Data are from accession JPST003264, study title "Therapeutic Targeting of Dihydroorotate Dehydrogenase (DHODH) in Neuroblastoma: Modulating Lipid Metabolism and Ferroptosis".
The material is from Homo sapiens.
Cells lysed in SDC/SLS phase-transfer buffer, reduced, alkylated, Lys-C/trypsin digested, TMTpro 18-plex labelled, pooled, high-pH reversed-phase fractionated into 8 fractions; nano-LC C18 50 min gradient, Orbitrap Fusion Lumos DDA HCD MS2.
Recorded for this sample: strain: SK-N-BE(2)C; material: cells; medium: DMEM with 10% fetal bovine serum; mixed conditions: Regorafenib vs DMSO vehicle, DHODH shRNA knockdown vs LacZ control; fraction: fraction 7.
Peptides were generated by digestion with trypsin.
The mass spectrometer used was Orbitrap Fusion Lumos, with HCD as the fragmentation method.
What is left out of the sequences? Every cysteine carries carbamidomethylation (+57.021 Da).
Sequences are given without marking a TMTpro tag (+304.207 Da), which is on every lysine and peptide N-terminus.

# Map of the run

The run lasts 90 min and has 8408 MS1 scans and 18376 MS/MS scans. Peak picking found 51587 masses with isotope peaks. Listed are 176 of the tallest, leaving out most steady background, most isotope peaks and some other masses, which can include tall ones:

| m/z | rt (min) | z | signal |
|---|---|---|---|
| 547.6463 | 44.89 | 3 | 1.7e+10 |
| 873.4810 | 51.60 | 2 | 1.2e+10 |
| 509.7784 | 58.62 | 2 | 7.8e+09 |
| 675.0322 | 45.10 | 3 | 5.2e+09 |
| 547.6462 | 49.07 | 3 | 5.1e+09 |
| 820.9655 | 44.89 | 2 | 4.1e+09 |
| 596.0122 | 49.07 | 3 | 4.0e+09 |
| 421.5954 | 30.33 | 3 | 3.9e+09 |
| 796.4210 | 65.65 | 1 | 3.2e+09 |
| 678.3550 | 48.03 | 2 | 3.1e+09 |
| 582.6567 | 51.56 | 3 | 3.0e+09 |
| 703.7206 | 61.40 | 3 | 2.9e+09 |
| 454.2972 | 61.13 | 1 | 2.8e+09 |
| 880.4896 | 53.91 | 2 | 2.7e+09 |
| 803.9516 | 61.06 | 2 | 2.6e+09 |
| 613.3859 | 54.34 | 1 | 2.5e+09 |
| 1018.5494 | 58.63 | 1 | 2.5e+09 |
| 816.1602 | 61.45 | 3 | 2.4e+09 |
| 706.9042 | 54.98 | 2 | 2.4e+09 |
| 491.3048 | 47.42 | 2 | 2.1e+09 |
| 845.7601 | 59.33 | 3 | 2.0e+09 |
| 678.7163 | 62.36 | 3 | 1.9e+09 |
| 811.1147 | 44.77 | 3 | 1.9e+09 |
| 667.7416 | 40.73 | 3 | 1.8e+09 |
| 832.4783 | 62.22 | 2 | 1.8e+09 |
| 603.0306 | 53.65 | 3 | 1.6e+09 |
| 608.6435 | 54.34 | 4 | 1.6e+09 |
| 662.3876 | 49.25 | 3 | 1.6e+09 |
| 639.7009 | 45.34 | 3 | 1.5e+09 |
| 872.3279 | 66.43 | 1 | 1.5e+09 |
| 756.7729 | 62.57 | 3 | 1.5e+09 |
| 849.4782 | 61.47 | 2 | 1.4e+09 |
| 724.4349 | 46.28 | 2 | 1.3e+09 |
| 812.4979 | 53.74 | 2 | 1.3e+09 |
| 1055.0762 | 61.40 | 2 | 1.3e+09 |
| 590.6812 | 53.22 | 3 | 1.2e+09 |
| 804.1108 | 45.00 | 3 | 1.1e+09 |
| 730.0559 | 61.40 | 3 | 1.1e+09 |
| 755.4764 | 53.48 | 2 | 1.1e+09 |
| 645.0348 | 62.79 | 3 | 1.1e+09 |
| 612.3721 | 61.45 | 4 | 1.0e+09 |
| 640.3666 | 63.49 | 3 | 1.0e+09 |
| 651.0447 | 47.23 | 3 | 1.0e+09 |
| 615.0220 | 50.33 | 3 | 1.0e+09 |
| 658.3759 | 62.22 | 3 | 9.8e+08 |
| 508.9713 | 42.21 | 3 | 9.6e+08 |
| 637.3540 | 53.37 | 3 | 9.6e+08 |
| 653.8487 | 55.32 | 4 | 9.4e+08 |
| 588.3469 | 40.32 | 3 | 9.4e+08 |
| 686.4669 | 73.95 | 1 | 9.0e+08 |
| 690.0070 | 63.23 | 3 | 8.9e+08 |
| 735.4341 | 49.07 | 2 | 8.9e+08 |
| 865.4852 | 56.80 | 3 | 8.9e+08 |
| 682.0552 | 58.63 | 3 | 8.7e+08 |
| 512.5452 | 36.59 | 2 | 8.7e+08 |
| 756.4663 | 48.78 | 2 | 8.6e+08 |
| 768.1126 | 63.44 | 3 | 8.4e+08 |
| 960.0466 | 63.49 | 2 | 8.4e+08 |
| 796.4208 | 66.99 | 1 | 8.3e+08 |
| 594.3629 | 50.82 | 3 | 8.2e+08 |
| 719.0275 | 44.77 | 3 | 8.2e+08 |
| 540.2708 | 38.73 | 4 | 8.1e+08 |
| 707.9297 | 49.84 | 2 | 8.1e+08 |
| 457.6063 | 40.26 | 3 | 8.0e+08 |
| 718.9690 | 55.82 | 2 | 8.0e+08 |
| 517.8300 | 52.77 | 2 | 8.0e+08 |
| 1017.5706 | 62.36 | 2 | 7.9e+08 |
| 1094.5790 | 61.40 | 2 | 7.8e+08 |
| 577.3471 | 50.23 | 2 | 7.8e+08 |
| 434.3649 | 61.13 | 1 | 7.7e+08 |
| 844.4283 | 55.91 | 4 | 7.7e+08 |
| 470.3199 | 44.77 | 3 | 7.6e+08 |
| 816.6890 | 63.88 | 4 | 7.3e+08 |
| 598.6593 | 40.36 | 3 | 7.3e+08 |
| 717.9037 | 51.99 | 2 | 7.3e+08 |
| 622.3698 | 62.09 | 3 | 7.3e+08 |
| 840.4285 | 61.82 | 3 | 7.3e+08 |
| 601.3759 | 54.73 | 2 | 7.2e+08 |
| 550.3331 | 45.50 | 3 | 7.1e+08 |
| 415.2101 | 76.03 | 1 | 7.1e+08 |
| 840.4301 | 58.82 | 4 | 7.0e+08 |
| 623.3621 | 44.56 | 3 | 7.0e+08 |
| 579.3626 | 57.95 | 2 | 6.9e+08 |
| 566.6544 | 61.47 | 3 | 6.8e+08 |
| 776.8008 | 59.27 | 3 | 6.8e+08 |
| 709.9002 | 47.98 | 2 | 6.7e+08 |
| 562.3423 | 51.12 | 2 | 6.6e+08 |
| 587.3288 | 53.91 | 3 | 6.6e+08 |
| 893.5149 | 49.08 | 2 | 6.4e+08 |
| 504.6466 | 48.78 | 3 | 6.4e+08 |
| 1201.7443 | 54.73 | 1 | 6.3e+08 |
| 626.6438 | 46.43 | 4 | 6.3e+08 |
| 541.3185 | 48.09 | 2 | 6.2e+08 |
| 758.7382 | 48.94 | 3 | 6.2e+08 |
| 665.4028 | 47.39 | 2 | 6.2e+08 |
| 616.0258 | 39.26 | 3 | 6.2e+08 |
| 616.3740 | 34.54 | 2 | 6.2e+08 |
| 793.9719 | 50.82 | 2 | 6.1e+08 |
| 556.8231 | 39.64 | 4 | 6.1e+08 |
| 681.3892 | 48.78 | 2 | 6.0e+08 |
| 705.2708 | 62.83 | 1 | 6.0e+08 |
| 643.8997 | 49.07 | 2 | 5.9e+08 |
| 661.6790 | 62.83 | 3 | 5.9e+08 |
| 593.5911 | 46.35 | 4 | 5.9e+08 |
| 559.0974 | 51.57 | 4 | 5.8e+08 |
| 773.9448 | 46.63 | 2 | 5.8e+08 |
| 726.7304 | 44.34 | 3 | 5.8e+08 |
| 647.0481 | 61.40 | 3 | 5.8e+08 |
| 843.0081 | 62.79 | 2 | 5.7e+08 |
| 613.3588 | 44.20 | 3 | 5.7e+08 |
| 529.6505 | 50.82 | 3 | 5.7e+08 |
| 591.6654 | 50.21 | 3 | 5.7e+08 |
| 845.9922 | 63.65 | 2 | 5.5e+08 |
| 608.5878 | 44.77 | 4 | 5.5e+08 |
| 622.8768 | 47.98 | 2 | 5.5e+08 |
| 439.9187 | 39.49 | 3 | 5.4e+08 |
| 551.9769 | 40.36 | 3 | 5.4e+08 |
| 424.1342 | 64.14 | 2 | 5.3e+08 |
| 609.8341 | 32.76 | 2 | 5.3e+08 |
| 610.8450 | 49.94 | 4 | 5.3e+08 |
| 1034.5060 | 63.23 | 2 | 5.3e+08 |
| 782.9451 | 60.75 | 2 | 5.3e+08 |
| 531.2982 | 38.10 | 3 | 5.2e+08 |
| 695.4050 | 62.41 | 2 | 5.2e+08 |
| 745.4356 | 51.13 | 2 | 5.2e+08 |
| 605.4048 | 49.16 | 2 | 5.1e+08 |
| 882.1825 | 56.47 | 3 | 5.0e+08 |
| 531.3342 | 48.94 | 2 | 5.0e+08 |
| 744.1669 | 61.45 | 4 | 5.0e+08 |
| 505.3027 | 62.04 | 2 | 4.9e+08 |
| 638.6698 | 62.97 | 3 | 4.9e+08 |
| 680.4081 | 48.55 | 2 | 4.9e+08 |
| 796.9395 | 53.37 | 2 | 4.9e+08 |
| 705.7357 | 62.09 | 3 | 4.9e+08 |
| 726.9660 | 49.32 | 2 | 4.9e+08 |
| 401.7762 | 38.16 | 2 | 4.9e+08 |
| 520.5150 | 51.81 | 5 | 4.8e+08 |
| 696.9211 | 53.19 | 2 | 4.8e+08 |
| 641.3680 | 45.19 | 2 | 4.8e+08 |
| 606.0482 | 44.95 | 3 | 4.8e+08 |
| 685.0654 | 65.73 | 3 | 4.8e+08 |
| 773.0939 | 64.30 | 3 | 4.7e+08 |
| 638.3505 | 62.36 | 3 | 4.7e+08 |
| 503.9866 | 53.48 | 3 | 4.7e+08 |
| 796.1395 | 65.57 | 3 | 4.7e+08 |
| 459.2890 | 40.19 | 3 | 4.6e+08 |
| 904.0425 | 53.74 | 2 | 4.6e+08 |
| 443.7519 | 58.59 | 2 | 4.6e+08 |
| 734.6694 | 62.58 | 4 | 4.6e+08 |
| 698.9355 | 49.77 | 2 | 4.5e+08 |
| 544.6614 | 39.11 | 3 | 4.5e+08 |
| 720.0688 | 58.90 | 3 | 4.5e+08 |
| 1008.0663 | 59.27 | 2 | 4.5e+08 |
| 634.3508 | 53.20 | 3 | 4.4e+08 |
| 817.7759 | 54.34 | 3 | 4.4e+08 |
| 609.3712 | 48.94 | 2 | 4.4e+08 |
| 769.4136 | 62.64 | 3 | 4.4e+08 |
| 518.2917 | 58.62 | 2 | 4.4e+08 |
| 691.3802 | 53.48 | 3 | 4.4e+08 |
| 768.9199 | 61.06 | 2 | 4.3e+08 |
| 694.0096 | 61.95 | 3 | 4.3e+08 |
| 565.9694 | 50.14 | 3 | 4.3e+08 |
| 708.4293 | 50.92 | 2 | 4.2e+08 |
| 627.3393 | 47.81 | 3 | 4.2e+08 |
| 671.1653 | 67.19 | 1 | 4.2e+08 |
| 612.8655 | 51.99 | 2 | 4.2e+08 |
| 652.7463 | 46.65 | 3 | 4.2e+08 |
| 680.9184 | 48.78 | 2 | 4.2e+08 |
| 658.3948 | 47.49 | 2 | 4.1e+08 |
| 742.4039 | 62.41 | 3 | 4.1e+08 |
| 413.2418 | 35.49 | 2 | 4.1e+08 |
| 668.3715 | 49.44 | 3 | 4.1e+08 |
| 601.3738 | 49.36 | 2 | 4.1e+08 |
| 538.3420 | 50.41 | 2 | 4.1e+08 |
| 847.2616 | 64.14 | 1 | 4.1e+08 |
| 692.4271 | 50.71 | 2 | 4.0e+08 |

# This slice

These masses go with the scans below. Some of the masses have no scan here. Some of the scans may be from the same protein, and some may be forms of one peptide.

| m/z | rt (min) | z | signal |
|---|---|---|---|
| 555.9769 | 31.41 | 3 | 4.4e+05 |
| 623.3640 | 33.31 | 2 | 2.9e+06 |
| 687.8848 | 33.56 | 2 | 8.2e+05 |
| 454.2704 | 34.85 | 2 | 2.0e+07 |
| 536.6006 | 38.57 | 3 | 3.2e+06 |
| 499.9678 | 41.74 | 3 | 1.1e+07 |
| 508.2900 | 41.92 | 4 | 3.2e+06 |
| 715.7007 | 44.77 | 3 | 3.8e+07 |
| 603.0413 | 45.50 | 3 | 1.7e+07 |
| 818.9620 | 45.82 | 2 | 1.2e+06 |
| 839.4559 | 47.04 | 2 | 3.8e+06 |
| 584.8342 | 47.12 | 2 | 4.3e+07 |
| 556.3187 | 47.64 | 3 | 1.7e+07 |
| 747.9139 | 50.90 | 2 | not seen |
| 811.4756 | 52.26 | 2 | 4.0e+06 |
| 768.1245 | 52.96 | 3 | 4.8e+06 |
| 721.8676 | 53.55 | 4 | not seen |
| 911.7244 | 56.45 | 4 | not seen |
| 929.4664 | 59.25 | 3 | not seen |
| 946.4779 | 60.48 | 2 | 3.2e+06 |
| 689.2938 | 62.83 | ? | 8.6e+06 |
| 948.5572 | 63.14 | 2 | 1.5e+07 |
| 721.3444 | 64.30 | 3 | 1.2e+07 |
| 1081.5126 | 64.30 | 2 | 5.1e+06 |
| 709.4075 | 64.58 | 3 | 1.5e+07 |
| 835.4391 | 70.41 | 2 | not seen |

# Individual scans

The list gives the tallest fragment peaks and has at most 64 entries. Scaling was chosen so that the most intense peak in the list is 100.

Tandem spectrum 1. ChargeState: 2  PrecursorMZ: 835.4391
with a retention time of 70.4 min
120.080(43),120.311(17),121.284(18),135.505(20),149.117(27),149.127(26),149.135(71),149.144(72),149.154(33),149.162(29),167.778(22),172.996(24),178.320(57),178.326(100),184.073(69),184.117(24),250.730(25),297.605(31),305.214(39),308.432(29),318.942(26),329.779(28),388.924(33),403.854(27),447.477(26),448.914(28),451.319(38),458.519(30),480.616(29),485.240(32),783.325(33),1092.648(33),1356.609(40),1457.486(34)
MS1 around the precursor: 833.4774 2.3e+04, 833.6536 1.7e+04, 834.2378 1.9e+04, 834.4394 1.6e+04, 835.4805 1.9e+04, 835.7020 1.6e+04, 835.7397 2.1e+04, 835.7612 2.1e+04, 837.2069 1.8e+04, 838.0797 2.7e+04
Putative peptide: no peptide assigned

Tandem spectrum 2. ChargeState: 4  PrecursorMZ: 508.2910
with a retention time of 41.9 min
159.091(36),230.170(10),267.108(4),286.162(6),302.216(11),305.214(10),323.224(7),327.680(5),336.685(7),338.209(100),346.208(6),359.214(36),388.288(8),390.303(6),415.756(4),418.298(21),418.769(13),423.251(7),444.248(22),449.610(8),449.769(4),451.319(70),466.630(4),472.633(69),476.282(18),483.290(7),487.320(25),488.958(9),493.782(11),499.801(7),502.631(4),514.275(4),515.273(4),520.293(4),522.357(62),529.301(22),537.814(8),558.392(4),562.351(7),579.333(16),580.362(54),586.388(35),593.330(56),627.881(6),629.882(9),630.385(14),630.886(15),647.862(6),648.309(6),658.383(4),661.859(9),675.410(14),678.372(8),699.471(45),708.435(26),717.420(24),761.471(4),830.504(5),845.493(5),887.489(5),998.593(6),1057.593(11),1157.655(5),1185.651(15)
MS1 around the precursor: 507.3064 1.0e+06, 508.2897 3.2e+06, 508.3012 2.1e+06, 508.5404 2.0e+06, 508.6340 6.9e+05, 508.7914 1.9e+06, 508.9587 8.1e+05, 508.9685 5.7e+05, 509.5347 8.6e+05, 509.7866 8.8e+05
Putative peptide: RVDPDVAQHWAK (firm)
Fragment matches: 451.319 y1 | 522.357 y2 | 708.435 y3 | 845.493 y4 | 423.251 y4 2+ | 678.372 y9 2+ | 675.410 b3 | 338.209 b3 2+ | 887.489 b5 | 444.248 b5 2+ | 493.782 b6 2+ | 1057.593 b7 | 529.301 b7 2+ | 1185.651 b8 | 593.330 b8 2+ | 661.859 b9 2+ | 346.208 y3-NH3 2+ | 658.383 b3-NH3 | 520.293 b7-H2O 2+ | 1157.655 a8 | 648.309 internal-PDVAQH | 159.091 Imm-W | 305.214 intact tag

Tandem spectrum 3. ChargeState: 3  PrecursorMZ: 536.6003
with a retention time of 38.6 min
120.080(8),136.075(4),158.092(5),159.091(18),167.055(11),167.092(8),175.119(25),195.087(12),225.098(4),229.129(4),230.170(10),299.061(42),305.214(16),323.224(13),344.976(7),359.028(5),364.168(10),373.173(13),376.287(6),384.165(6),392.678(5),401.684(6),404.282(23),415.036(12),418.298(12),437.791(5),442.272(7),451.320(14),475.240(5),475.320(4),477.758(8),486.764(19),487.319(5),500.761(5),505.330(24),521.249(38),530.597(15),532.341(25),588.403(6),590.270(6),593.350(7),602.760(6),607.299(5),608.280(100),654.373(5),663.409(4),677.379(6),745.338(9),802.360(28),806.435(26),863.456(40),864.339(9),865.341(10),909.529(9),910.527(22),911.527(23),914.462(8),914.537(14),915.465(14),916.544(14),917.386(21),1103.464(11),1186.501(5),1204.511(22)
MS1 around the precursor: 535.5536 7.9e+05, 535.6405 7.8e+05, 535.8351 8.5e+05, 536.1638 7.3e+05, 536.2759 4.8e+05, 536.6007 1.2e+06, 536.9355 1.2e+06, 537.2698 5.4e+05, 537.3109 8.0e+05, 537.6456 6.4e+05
Putative peptide: VTWDGHSGSMAR (firm)
Fragment matches: 175.119 y1 | 521.249 y5 | 608.280 y6 | 745.338 y7 | 373.173 y7 2+ | 802.360 y8 | 401.684 y8 2+ | 917.386 y9 | 1103.464 y10 | 1204.511 y11 | 602.760 y11 2+ | 404.282 b1 | 505.330 b2 | 806.435 b4 | 863.456 b5 | 500.761 b6 2+ | 158.092 y1-NH3 | 229.129 y2-NH3 | 590.270 y6-H2O | 364.168 y7-H2O 2+ | 392.678 y8-H2O 2+ | 1186.501 y11-H2O | 487.319 b2-H2O | 607.299 b9-H2O 2+ | 376.287 a1 | 663.409 a3 | 530.597 precursor-H2O 3+ | 167.092 internal-GH-CO | 195.087 internal-GH | 225.098 internal-HS | 159.091 Imm-W | 305.214 intact tag

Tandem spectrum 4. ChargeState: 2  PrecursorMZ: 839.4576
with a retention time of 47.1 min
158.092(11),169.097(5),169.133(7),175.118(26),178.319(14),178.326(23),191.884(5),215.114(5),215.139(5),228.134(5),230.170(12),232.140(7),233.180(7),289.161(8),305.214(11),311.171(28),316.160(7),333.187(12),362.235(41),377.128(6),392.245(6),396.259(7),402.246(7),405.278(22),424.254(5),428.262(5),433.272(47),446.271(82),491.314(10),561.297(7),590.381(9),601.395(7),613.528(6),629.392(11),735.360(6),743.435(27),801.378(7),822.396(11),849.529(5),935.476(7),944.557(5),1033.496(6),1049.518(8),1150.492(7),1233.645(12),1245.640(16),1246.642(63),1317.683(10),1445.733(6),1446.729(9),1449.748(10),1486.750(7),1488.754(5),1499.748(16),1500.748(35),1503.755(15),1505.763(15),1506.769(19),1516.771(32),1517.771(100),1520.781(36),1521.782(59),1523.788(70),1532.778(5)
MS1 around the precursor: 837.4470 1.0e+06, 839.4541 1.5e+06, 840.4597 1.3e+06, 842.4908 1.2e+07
Putative peptide: GAPVNISSSDLTGR (firm)
Fragment matches: 175.118 y1 | 232.140 y2 | 333.187 y3 | 446.271 y4 | 561.297 y5 | 735.360 y7 | 822.396 y8 | 935.476 y9 | 1049.518 y10 | 1245.640 y12 | 362.235 b1 | 433.272 b2 | 629.392 b4 | 743.435 b5 | 158.092 y1-NH3 | 215.114 y2-NH3 | 316.160 y3-NH3 | 428.262 y4-H2O | 405.278 a2 | 601.395 a4 | 311.171 internal-PVN | 377.128 internal-SSSD | 424.254 internal-PVNI | 305.214 intact tag

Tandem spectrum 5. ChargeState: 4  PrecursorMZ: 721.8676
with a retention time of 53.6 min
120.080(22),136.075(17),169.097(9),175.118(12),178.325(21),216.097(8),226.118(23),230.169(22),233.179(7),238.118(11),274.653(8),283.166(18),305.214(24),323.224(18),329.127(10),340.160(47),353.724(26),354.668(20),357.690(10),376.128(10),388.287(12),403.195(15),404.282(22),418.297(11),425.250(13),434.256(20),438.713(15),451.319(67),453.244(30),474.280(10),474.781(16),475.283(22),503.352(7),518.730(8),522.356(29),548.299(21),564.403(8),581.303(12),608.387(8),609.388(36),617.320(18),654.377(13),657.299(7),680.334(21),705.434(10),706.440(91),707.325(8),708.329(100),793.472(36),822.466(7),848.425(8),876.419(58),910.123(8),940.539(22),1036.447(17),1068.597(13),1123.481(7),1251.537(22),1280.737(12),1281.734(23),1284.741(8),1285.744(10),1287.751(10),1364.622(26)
Putative peptide: ENCPACSQLPQNIQFSPSAK (firm)
Fragment matches: 451.319 y1 | 522.356 y2 | 609.388 y3 | 706.440 y4 | 353.724 y4 2+ | 793.472 y5 | 940.539 y6 | 1068.597 y7 | 434.256 b1 | 548.299 b2 | 708.329 b3 | 876.419 b5 | 1036.447 b6 | 1123.481 b7 | 1251.537 b8 | 1364.622 b9 | 680.334 a3 | 848.425 a5 | 169.097 internal-PA | 216.097 internal-SQ | 226.118 internal-PQ | 329.127 internal-CPA | 340.160 internal-PQN | 376.128 internal-CSQ | 453.244 internal-LPQN | 581.303 internal-PQNIQ | 657.299 internal-PACSQL | 120.080 Imm-F | 305.214 intact tag

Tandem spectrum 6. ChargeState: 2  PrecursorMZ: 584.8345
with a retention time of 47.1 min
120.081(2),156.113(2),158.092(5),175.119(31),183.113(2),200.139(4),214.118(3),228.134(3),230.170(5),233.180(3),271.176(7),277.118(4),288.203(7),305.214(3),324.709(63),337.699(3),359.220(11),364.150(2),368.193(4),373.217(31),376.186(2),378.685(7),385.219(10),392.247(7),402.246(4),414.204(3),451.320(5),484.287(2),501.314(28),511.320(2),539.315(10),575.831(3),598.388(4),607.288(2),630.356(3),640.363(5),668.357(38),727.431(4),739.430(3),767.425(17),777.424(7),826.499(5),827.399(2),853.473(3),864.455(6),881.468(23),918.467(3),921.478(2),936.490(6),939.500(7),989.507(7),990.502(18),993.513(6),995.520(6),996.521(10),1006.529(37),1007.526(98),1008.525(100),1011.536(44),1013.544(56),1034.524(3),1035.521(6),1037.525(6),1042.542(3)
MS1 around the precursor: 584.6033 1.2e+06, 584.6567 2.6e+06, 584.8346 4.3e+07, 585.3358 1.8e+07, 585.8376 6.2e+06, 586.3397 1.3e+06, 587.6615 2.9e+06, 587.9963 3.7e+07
Putative peptide: SFEVNLR (firm)
Fragment matches: 175.119 y1 | 288.203 y2 | 402.246 y3 | 501.314 y4 | 630.356 y5 | 777.424 y6 | 392.247 b1 | 539.315 b2 | 668.357 b3 | 767.425 b4 | 881.468 b5 | 158.092 y1-NH3 | 271.176 y2-NH3 | 385.219 y3-NH3 | 484.287 y4-NH3 | 511.320 a2 | 640.363 a3 | 739.430 a4 | 853.473 a5 | 575.831 precursor-H2O 2+ | 376.186 internal-FEV | 120.081 Imm-F | 305.214 intact tag

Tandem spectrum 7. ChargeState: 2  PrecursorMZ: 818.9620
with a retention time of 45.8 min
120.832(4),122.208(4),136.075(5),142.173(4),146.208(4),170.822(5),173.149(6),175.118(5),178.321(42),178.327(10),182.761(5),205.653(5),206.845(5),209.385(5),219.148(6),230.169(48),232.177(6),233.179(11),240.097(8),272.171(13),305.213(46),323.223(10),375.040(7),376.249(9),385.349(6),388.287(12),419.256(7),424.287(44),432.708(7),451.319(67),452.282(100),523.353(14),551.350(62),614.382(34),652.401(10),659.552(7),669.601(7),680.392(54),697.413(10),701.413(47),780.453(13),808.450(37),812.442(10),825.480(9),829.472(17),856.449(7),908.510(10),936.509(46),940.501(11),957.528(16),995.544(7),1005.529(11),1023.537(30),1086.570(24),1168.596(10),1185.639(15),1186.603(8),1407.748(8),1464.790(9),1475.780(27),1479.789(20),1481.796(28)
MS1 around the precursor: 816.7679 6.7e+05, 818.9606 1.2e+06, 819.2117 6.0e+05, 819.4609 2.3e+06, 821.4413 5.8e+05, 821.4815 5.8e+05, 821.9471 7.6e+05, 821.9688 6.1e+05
Putative peptide: FVEQQSYK (firm)
Fragment matches: 451.319 y1 | 614.382 y2 | 701.413 y3 | 829.472 y4 | 957.528 y5 | 1086.570 y6 | 1185.639 y7 | 452.282 b1 | 551.350 b2 | 680.392 b3 | 808.450 b4 | 936.509 b5 | 1023.537 b6 | 1186.603 b7 | 812.442 y4-NH3 | 940.501 y5-NH3 | 1005.529 b6-H2O | 1168.596 b7-H2O | 424.287 a1 | 523.353 a2 | 652.401 a3 | 780.453 a4 | 908.510 a5 | 995.544 a6 | 136.075 Imm-Y | 305.213 intact tag

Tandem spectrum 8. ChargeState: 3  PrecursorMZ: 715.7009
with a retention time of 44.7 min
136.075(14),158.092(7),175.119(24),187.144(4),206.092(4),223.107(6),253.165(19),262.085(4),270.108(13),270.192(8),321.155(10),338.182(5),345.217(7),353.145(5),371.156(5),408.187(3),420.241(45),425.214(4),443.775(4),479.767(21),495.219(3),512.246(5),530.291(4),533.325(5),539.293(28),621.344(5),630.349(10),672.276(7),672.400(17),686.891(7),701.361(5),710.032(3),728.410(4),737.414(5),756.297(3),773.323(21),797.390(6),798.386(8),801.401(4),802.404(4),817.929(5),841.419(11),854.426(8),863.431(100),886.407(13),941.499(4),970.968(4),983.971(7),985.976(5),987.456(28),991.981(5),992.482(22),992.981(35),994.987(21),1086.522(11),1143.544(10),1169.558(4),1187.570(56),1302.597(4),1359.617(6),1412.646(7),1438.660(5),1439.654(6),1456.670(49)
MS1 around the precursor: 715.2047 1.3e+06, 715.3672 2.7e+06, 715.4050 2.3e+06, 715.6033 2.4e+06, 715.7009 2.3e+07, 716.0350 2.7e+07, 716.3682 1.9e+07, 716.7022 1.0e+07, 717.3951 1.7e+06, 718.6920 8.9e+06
Putative peptide: DLRPGDTVTITCSSYR (firm)
Fragment matches: 175.119 y1 | 338.182 y2 | 425.214 y3 | 512.246 y4 | 672.276 y5 | 773.323 y6 | 886.407 y7 | 987.456 y8 | 1086.522 y9 | 1187.570 y10 | 1302.597 y11 | 1359.617 y12 | 1456.670 y13 | 863.431 y15 2+ | 420.241 b1 | 533.325 b2 | 345.217 b3 2+ | 479.767 b6 2+ | 530.291 b7 2+ | 630.349 b9 2+ | 686.891 b10 2+ | 737.414 b11 2+ | 158.092 y1-NH3 | 321.155 y2-NH3 | 408.187 y3-NH3 | 495.219 y4-NH3 | 756.297 y6-NH3 | 1169.558 y10-H2O | 1438.660 y13-H2O | 1439.654 y13-NH3 | 854.426 y15-H2O 2+ | 672.400 b3-NH3 | 941.499 b6-NH3 | 621.344 b9-H2O 2+ | 728.410 b11-H2O 2+ | 710.032 precursor-NH3 3+ | 262.085 internal-TC | 270.108 internal-PGD | 270.192 internal-LR | 371.156 internal-PGDT | 136.075 Imm-Y

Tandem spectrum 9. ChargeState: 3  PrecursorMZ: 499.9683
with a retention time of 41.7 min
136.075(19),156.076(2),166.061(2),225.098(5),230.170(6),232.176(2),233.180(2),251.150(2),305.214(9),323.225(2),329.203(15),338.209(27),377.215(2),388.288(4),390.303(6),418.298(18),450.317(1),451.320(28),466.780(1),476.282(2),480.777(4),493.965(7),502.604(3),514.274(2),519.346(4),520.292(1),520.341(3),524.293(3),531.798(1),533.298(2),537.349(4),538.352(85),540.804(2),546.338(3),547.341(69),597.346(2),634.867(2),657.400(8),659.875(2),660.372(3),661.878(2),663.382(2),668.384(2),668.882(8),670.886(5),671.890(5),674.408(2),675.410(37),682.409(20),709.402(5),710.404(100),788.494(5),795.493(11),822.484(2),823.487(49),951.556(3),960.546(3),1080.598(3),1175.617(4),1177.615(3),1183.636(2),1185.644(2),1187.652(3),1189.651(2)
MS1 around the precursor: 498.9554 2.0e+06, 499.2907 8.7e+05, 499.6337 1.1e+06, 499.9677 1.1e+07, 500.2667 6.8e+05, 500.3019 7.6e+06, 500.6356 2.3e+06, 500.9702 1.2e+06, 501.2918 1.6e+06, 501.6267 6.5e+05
Putative peptide: IEYIHSK (good); or IEYLHSK (speculative)
The sequence fits with Ile and with Leu.
Fragment matches under the best match: 451.320 y1 | 538.352 y2 | 675.410 y3 | 338.209 y3 2+ | 788.494 y4 | 951.556 y5 | 476.282 y5 2+ | 1080.598 y6 | 540.804 y6 2+ | 418.298 b1 | 547.341 b2 | 710.404 b3 | 823.487 b4 | 960.546 b5 | 480.777 b5 2+ | 524.293 b6 2+ | 520.341 y2-H2O | 657.400 y3-H2O | 329.203 y3-H2O 2+ | 531.798 y6-H2O 2+ | 390.303 a1 | 519.346 a2 | 682.409 a3 | 795.493 a4 | 493.965 precursor-H2O 3+ | 225.098 internal-HS | 251.150 internal-IH | 136.075 Imm-Y | 305.214 intact tag

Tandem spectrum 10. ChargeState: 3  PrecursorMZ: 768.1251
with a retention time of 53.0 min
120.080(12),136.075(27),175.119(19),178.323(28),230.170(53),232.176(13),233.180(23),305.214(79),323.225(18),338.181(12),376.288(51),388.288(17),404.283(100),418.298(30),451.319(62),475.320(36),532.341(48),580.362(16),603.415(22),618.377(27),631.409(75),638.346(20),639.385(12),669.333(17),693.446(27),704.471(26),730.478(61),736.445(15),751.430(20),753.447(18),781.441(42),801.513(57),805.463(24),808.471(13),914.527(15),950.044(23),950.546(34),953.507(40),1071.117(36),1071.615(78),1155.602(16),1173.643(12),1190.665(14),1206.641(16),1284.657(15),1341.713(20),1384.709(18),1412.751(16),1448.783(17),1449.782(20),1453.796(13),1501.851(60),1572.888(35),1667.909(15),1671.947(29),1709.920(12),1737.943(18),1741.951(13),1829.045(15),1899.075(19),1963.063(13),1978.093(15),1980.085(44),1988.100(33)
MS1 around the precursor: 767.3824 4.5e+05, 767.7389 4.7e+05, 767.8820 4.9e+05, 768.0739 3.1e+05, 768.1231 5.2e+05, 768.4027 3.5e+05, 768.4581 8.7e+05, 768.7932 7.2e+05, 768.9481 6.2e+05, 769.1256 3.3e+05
Putative peptide: VAGVVAPTLPREDLEK (firm)
Fragment matches: 451.319 y1 | 580.362 y2 | 693.446 y3 | 808.471 y4 | 1190.665 y7 | 1501.851 y10 | 751.430 y10 2+ | 1572.888 y11 | 1671.947 y12 | 914.527 y14 2+ | 1899.075 y15 | 950.044 y15 2+ | 404.283 b1 | 475.320 b2 | 532.341 b3 | 631.409 b4 | 730.478 b5 | 801.513 b6 | 805.463 b13 2+ | 1173.643 y7-NH3 | 376.288 a1 | 603.415 a4 | 305.214 intact tag | 950.546 y15 2+ iso1

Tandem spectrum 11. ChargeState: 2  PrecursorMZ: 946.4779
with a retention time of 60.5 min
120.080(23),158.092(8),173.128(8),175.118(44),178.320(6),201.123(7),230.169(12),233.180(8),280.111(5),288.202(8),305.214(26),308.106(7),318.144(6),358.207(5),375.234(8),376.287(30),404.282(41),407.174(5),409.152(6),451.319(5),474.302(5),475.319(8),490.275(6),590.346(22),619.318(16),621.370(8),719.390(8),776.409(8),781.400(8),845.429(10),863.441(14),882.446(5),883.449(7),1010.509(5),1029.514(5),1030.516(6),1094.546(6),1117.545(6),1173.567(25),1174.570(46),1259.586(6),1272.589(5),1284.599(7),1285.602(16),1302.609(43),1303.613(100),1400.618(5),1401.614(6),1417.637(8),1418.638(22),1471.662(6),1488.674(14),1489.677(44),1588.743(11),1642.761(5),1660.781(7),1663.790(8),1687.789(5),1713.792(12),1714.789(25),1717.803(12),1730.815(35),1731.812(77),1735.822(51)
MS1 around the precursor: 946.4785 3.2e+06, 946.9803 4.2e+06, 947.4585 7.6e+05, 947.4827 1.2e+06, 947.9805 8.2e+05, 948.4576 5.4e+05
Putative peptide: VADEGSFTCFVSIR (firm)
Fragment matches: 175.118 y1 | 288.202 y2 | 375.234 y3 | 474.302 y4 | 621.370 y5 | 781.400 y6 | 882.446 y7 | 1029.514 y8 | 1173.567 y10 | 1302.609 y11 | 1417.637 y12 | 1488.674 y13 | 404.282 b1 | 475.319 b2 | 590.346 b3 | 719.390 b4 | 776.409 b5 | 863.441 b6 | 1010.509 b7 | 158.092 y1-NH3 | 358.207 y3-NH3 | 1284.599 y11-H2O | 1400.618 y12-NH3 | 845.429 b6-H2O | 376.287 a1 | 173.128 internal-SI-CO | 201.123 internal-SI | 280.111 internal-CF-CO | 308.106 internal-CF | 407.174 internal-CFV | 409.152 internal-FTC | 120.080 Imm-F | 305.214 intact tag | 1030.516 y8 iso1 | 1401.614 y12-NH3 iso1

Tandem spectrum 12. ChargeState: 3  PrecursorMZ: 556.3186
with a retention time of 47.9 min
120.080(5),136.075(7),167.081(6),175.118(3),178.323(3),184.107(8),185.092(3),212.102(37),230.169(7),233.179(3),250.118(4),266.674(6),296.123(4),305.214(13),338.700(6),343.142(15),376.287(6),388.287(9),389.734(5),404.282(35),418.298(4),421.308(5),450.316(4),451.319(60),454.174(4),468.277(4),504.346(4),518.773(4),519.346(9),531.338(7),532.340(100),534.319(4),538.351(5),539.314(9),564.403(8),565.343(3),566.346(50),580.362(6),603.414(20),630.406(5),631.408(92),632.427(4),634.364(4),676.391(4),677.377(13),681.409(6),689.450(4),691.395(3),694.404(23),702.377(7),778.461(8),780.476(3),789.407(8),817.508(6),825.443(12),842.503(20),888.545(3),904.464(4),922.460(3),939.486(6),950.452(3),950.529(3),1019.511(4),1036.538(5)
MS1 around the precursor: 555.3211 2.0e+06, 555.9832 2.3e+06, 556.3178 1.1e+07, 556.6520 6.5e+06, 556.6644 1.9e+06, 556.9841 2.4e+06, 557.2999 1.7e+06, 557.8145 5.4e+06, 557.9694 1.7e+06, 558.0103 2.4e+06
Putative peptide: VQVPNMQDK (firm)
Fragment matches: 451.319 y1 | 566.346 y2 | 694.404 y3 | 825.443 y4 | 939.486 y5 | 1036.538 y6 | 518.773 y6 2+ | 404.282 b1 | 532.340 b2 | 631.408 b3 | 842.503 b5 | 676.391 y3-H2O | 677.377 y3-NH3 | 338.700 y3-H2O 2+ | 922.460 y5-NH3 | 1019.511 y6-NH3 | 376.287 a1 | 504.346 a2 | 603.414 a3 | 184.107 internal-PN-CO | 212.102 internal-PN | 343.142 internal-PNM | 305.214 intact tag

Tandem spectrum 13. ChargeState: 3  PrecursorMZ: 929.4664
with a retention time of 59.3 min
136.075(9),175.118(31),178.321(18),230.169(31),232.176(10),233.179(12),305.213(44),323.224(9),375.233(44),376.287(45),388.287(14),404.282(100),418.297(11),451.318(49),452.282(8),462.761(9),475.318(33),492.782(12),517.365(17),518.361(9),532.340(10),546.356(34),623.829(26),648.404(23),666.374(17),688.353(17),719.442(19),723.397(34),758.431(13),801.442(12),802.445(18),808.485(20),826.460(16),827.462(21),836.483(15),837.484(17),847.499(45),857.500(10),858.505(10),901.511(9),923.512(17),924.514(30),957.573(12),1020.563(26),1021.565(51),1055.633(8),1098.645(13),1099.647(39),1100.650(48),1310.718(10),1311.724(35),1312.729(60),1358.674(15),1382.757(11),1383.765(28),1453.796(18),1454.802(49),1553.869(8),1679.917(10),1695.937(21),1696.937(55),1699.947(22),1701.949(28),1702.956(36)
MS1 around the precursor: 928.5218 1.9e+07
Putative peptide: VLMAQHFDEVWNSEACNK (firm)
Fragment matches: 451.318 y1 | 404.282 b1 | 517.365 b2 | 648.404 b3 | 719.442 b4 | 847.499 b5 | 492.782 b6 2+ | 623.829 b8 2+ | 688.353 b9 2+ | 1358.674 b9-NH3 | 376.287 a1 | 305.213 intact tag

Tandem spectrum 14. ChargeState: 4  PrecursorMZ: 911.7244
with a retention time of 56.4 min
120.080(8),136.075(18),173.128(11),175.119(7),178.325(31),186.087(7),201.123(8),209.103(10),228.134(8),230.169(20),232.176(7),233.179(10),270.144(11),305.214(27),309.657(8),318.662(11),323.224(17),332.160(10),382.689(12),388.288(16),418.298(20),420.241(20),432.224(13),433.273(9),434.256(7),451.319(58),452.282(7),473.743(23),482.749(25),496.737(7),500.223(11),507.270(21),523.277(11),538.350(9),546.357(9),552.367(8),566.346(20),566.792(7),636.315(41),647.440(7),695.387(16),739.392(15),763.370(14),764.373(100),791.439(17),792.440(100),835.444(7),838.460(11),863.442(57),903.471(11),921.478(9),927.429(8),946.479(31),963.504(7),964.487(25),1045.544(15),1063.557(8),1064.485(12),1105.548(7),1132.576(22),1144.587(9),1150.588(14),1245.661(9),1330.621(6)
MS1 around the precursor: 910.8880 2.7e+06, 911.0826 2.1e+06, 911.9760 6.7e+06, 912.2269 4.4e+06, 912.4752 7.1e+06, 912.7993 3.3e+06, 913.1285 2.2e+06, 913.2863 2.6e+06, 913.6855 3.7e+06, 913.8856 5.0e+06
Putative peptide: DSEQVTVSLQNLGIHAGAYHANLEPEDK (firm)
Fragment matches: 451.319 y1 | 566.346 y2 | 695.387 y3 | 792.440 y4 | 921.478 y5 | 420.241 b1 | 507.270 b2 | 636.315 b3 | 764.373 b4 | 863.442 b5 | 964.487 b6 | 1063.557 b7 | 1150.588 b8 | 1144.587 b19 2+ | 903.471 y5-H2O | 946.479 b6-H2O | 1045.544 b7-H2O | 1132.576 b8-H2O | 1245.661 b9-H2O | 835.444 a5 | 173.128 internal-VT-CO | 186.087 internal-AN | 201.123 internal-VT | 209.103 internal-HA | 228.134 internal-QV | 136.075 Imm-Y | 305.214 intact tag

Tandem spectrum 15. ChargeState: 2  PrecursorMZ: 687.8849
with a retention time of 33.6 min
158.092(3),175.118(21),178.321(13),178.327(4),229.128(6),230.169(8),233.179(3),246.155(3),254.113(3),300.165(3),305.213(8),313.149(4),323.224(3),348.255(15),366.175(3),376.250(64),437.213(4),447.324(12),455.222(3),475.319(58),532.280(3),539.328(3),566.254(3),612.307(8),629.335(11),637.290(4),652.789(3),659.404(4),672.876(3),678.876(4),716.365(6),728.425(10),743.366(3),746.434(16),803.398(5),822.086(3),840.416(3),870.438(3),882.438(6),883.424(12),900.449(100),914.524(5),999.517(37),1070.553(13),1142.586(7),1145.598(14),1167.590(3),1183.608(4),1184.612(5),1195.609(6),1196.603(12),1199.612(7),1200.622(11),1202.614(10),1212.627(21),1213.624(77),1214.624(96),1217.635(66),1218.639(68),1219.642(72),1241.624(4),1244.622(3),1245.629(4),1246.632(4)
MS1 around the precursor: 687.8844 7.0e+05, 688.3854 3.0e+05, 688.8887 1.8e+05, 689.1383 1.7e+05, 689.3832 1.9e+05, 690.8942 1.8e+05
Putative peptide: AVPSSPAGSAAR (firm)
Fragment matches: 175.118 y1 | 246.155 y2 | 532.280 y6 | 629.335 y7 | 716.365 y8 | 803.398 y9 | 900.449 y10 | 999.517 y11 | 376.250 b1 | 475.319 b2 | 659.404 b4 | 746.434 b5 | 914.524 b7 | 158.092 y1-NH3 | 229.128 y2-NH3 | 300.165 y3-NH3 | 612.307 y7-NH3 | 882.438 y10-H2O | 883.424 y10-NH3 | 728.425 b5-H2O | 348.255 a1 | 447.324 a2 | 678.876 precursor-H2O 2+ | 313.149 internal-SPAG | 455.222 internal-PAGSAA | 305.213 intact tag

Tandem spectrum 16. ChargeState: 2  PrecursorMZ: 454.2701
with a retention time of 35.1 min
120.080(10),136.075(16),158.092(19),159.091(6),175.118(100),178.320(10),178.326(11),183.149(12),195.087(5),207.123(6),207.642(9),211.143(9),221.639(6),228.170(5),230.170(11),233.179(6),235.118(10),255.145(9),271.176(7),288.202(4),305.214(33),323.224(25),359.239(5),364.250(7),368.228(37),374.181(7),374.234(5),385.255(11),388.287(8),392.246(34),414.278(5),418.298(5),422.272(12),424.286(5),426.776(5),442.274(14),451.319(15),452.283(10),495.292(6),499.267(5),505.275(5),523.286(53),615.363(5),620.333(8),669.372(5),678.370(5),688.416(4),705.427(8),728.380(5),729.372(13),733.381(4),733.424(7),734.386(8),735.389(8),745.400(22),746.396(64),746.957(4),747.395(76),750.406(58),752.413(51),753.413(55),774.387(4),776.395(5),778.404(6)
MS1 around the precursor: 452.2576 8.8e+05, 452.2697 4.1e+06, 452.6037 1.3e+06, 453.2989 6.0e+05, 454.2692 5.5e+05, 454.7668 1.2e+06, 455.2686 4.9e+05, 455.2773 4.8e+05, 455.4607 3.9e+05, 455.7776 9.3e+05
Putative peptide: unidentified

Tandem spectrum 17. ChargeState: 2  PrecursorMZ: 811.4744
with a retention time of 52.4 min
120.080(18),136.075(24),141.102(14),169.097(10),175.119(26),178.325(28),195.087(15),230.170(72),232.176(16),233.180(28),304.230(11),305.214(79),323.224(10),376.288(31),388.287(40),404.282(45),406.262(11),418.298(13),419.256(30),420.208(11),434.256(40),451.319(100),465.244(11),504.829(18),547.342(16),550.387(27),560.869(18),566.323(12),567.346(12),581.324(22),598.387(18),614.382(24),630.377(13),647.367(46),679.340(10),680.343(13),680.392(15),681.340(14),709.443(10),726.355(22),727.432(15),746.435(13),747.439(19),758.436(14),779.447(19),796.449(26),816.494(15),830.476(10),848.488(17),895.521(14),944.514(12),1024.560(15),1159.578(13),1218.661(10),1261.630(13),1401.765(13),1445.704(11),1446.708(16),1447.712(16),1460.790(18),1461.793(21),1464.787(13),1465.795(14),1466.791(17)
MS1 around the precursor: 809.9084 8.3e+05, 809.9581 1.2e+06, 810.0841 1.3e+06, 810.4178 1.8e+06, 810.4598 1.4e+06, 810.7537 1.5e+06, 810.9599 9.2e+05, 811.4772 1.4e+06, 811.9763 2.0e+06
Putative peptide: VYTQVEFK (firm)
Fragment matches: 451.319 y1 | 598.387 y2 | 727.432 y3 | 1218.661 y7 | 404.282 b1 | 567.346 b2 | 796.449 b4 | 895.521 b5 | 1024.560 b6 | 376.288 a1 | 120.080 Imm-F | 136.075 Imm-Y | 305.214 intact tag

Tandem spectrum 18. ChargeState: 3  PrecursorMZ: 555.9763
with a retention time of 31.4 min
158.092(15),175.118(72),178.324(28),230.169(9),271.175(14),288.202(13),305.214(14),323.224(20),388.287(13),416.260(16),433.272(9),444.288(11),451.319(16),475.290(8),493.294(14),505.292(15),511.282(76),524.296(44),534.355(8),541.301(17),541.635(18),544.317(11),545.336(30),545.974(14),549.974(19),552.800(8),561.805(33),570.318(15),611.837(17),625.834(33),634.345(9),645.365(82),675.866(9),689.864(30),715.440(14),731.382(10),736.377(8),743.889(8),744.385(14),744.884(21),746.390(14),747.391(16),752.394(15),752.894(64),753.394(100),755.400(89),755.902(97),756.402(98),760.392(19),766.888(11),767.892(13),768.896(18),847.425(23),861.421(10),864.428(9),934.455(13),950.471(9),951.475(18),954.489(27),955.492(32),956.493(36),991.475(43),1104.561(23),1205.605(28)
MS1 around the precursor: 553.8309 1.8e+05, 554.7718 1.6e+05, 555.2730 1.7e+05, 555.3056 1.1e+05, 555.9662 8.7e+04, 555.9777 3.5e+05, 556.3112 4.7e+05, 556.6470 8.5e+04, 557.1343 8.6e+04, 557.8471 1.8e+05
Putative peptide: RTLGSSDTQQLR (firm)
Fragment matches: 175.118 y1 | 288.202 y2 | 416.260 y3 | 544.317 y4 | 645.365 y5 | 760.392 y6 | 847.425 y7 | 934.455 y8 | 991.475 y9 | 1104.561 y10 | 1205.605 y11 | 511.282 b7 2+ | 561.805 b8 2+ | 625.834 b9 2+ | 689.864 b10 2+ | 158.092 y1-NH3 | 271.175 y2-NH3 | 545.336 b2-NH3 | 715.440 b4-NH3 | 552.800 b8-H2O 2+ | 549.974 precursor-H2O 3+ | 305.214 intact tag

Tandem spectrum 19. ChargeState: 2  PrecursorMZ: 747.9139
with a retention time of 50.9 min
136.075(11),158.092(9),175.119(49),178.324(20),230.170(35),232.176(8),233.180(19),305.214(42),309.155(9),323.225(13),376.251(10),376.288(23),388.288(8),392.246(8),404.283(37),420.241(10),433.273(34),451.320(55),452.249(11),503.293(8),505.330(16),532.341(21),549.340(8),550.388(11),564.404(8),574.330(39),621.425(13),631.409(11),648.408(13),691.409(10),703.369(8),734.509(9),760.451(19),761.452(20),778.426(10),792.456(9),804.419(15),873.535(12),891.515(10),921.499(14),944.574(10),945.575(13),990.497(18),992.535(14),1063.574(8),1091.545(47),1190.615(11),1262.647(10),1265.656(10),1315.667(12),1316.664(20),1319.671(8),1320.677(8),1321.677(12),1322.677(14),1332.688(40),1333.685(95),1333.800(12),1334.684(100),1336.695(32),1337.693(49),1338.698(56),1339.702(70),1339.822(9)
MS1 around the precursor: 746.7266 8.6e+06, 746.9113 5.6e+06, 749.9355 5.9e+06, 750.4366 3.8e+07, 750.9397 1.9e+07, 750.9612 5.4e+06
Putative peptide: VTWTEAAGSIR (firm)
Fragment matches: 175.119 y1 | 503.293 y5 | 574.330 y6 | 703.369 y7 | 804.419 y8 | 990.497 y9 | 1091.545 y10 | 404.283 b1 | 505.330 b2 | 691.409 b3 | 792.456 b4 | 921.499 b5 | 992.535 b6 | 1063.574 b7 | 158.092 y1-NH3 | 376.288 a1 | 305.214 intact tag

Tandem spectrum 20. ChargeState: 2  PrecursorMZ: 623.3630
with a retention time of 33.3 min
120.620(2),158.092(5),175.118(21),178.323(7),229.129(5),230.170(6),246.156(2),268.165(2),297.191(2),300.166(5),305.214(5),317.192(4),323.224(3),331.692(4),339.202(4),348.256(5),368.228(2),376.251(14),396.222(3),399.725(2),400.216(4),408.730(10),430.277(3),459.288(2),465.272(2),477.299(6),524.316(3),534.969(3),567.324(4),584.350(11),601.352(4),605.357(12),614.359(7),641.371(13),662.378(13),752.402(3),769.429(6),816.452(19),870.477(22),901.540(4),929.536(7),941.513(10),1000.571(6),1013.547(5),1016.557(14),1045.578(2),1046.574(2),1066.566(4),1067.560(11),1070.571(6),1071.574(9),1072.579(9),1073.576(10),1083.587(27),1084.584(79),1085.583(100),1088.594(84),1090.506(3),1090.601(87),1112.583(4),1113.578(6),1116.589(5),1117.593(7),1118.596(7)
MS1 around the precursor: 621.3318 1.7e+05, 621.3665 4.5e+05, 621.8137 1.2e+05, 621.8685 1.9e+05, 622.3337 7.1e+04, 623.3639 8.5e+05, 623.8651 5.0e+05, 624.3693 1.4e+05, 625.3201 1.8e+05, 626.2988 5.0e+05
Putative peptide: ATQGPGLAAR (firm)
Fragment matches: 175.118 y1 | 246.156 y2 | 317.192 y3 | 430.277 y4 | 584.350 y6 | 641.371 y7 | 769.429 y8 | 870.477 y9 | 376.251 b1 | 477.299 b2 | 605.357 b3 | 662.378 b4 | 816.452 b6 | 929.536 b7 | 1000.571 b8 | 158.092 y1-NH3 | 229.129 y2-NH3 | 300.166 y3-NH3 | 567.324 y6-NH3 | 752.402 y8-NH3 | 459.288 b2-H2O | 348.256 a1 | 901.540 a7 | 614.359 precursor-H2O 2+ | 268.165 internal-PGL | 339.202 internal-PGLA | 305.214 intact tag

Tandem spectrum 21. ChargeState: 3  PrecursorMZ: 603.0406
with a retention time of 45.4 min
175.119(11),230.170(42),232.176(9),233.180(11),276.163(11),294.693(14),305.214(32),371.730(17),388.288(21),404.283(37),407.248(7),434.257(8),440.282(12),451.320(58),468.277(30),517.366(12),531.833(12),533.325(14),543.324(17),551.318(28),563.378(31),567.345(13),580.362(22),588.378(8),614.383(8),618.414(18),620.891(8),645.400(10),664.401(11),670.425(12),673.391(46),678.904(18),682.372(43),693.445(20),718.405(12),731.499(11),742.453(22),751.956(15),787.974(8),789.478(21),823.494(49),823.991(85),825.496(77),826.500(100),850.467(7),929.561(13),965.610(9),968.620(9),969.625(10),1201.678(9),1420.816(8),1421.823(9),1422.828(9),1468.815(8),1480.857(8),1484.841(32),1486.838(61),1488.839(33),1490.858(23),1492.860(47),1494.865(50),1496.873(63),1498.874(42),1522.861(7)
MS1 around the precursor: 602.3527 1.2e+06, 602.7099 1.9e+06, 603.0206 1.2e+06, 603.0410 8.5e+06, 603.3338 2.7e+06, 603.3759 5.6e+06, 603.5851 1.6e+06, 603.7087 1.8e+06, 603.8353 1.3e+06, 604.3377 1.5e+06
Putative peptide: YVDKLEK (firm)
Fragment matches: 451.320 y1 | 580.362 y2 | 693.445 y3 | 563.378 y4 2+ | 620.891 y5 2+ | 670.425 y6 2+ | 468.277 b1 | 567.345 b2 | 682.372 b3 | 614.383 b5 2+ | 678.904 b6 2+ | 440.282 a1 | 305.214 intact tag

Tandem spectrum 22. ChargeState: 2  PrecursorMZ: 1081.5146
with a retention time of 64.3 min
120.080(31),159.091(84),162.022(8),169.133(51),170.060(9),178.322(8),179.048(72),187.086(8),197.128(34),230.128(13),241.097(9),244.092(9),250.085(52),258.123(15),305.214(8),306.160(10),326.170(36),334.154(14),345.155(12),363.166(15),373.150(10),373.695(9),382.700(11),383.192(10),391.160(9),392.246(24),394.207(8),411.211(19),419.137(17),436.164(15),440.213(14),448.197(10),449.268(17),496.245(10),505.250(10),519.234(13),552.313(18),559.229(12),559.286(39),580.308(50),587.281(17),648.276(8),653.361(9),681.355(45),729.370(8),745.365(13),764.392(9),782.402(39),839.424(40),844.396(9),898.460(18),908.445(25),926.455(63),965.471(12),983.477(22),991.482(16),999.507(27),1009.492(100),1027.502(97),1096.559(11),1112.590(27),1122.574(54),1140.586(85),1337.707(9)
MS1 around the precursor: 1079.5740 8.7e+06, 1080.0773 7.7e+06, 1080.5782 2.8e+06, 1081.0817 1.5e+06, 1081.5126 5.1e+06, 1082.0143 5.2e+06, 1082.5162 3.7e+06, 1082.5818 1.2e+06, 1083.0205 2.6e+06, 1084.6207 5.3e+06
Putative peptide: SGMTTGSTLPVEGGFWAC (firm)
Fragment matches: 179.048 y1 | 250.085 y2 | 436.164 y3 | 392.246 b1 | 449.268 b2 | 580.308 b3 | 681.355 b4 | 782.402 b5 | 839.424 b6 | 926.455 b7 | 1027.502 b8 | 1140.586 b9 | 764.392 b5-H2O | 908.445 b7-H2O | 1009.492 b8-H2O | 1122.574 b9-H2O | 552.313 a3 | 653.361 a4 | 898.460 a7 | 999.507 a8 | 1112.590 a9 | 169.133 internal-PV-CO | 197.128 internal-PV | 230.128 internal-WA-CO | 244.092 internal-EGG | 258.123 internal-WA | 306.160 internal-FW-CO | 326.170 internal-PVE | 334.154 internal-FW | 383.192 internal-PVEG | 391.160 internal-EGGF | 440.213 internal-PVEGG | 448.197 internal-GGFW | 587.281 internal-PVEGGF | 120.080 Imm-F | 159.091 Imm-W | 305.214 intact tag

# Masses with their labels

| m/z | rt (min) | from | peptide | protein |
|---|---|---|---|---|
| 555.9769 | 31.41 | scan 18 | RTLGSSDTQQLR | BUD13 |
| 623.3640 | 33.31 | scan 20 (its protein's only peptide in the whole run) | ATQGPGLAAR | LEMD2 (rests on one peptide) |
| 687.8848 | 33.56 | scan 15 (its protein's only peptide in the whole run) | AVPSSPAGSAAR | CCDC117 (rests on one peptide) |
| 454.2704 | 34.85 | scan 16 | unlabelled | - |
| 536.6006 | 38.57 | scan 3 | VTWDGHSGSMAR | SF3A1 |
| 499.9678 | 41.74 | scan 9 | IEYIHSK | CSNK1D (or a close relative) |
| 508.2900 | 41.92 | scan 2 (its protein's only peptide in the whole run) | RVDPDVAQHWAK | NKIRAS2 (rests on one peptide) |
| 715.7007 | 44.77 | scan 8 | DLRPGDTVTITCSSYR | CD276 |
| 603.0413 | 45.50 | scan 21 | YVDKLEK | USP5 |
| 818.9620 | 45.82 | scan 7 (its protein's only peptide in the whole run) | FVEQQSYK | SCAF11 (rests on one peptide) |
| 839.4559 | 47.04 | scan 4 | GAPVNISSSDLTGR | CSNK1D |
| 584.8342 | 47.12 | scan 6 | SFEVNLR | DCXR |
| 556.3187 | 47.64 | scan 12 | VQVPNMQDK | SF3A1 |
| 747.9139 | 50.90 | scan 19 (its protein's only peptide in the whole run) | VTWTEAAGSIR | CRYZL1 (rests on one peptide) |
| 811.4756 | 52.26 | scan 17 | VYTQVEFK | MRPL40 |
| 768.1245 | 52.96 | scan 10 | VAGVVAPTLPREDLEK | RECQL |
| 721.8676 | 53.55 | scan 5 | ENCPACSQLPQNIQFSPSAK | UBA3 |
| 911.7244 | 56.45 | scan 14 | DSEQVTVSLQNLGIHAGAYHANLEPEDK | RECQL |
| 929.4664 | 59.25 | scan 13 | VLMAQHFDEVWNSEACNK | RECQL |
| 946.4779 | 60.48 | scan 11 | VADEGSFTCFVSIR | CD276 |
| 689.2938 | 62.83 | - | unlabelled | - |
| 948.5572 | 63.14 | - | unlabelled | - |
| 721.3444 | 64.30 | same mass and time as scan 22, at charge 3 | SGMTTGSTLPVEGGFWAC | DCXR |
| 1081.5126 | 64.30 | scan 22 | SGMTTGSTLPVEGGFWAC | DCXR |
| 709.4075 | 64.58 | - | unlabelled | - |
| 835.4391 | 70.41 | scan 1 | unlabelled | - |

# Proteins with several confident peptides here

- Scans 3 and 12: 2 peptides of Splicing factor 3A subunit 1 (SF3A1, Q15459). These scans cover residues 500-511 and 709-717 of its 793 residues.
- Scans 4 and 9: 2 peptides of Casein kinase I isoform delta (CSNK1D, P48730). These scans cover residues 116-122 and 376-389 of its 415 residues. 1 of the peptides could also come from a close relative.
- Scans 6 and 22: 2 peptides of L-xylulose reductase (DCXR, Q7Z4W1). These scans cover residues 103-109 and 227-244 of its 244 residues.
- Scans 8 and 11: 2 peptides of CD276 antigen (CD276, Q5ZPR3). These scans cover residues 114-127 and 372-387 of its 534 residues.
- Scans 10, 13 and 14: 3 peptides of ATP-dependent DNA helicase Q1 (RECQL, P46063). These scans cover residues 326-353, 456-473 and 529-544 of its 649 residues.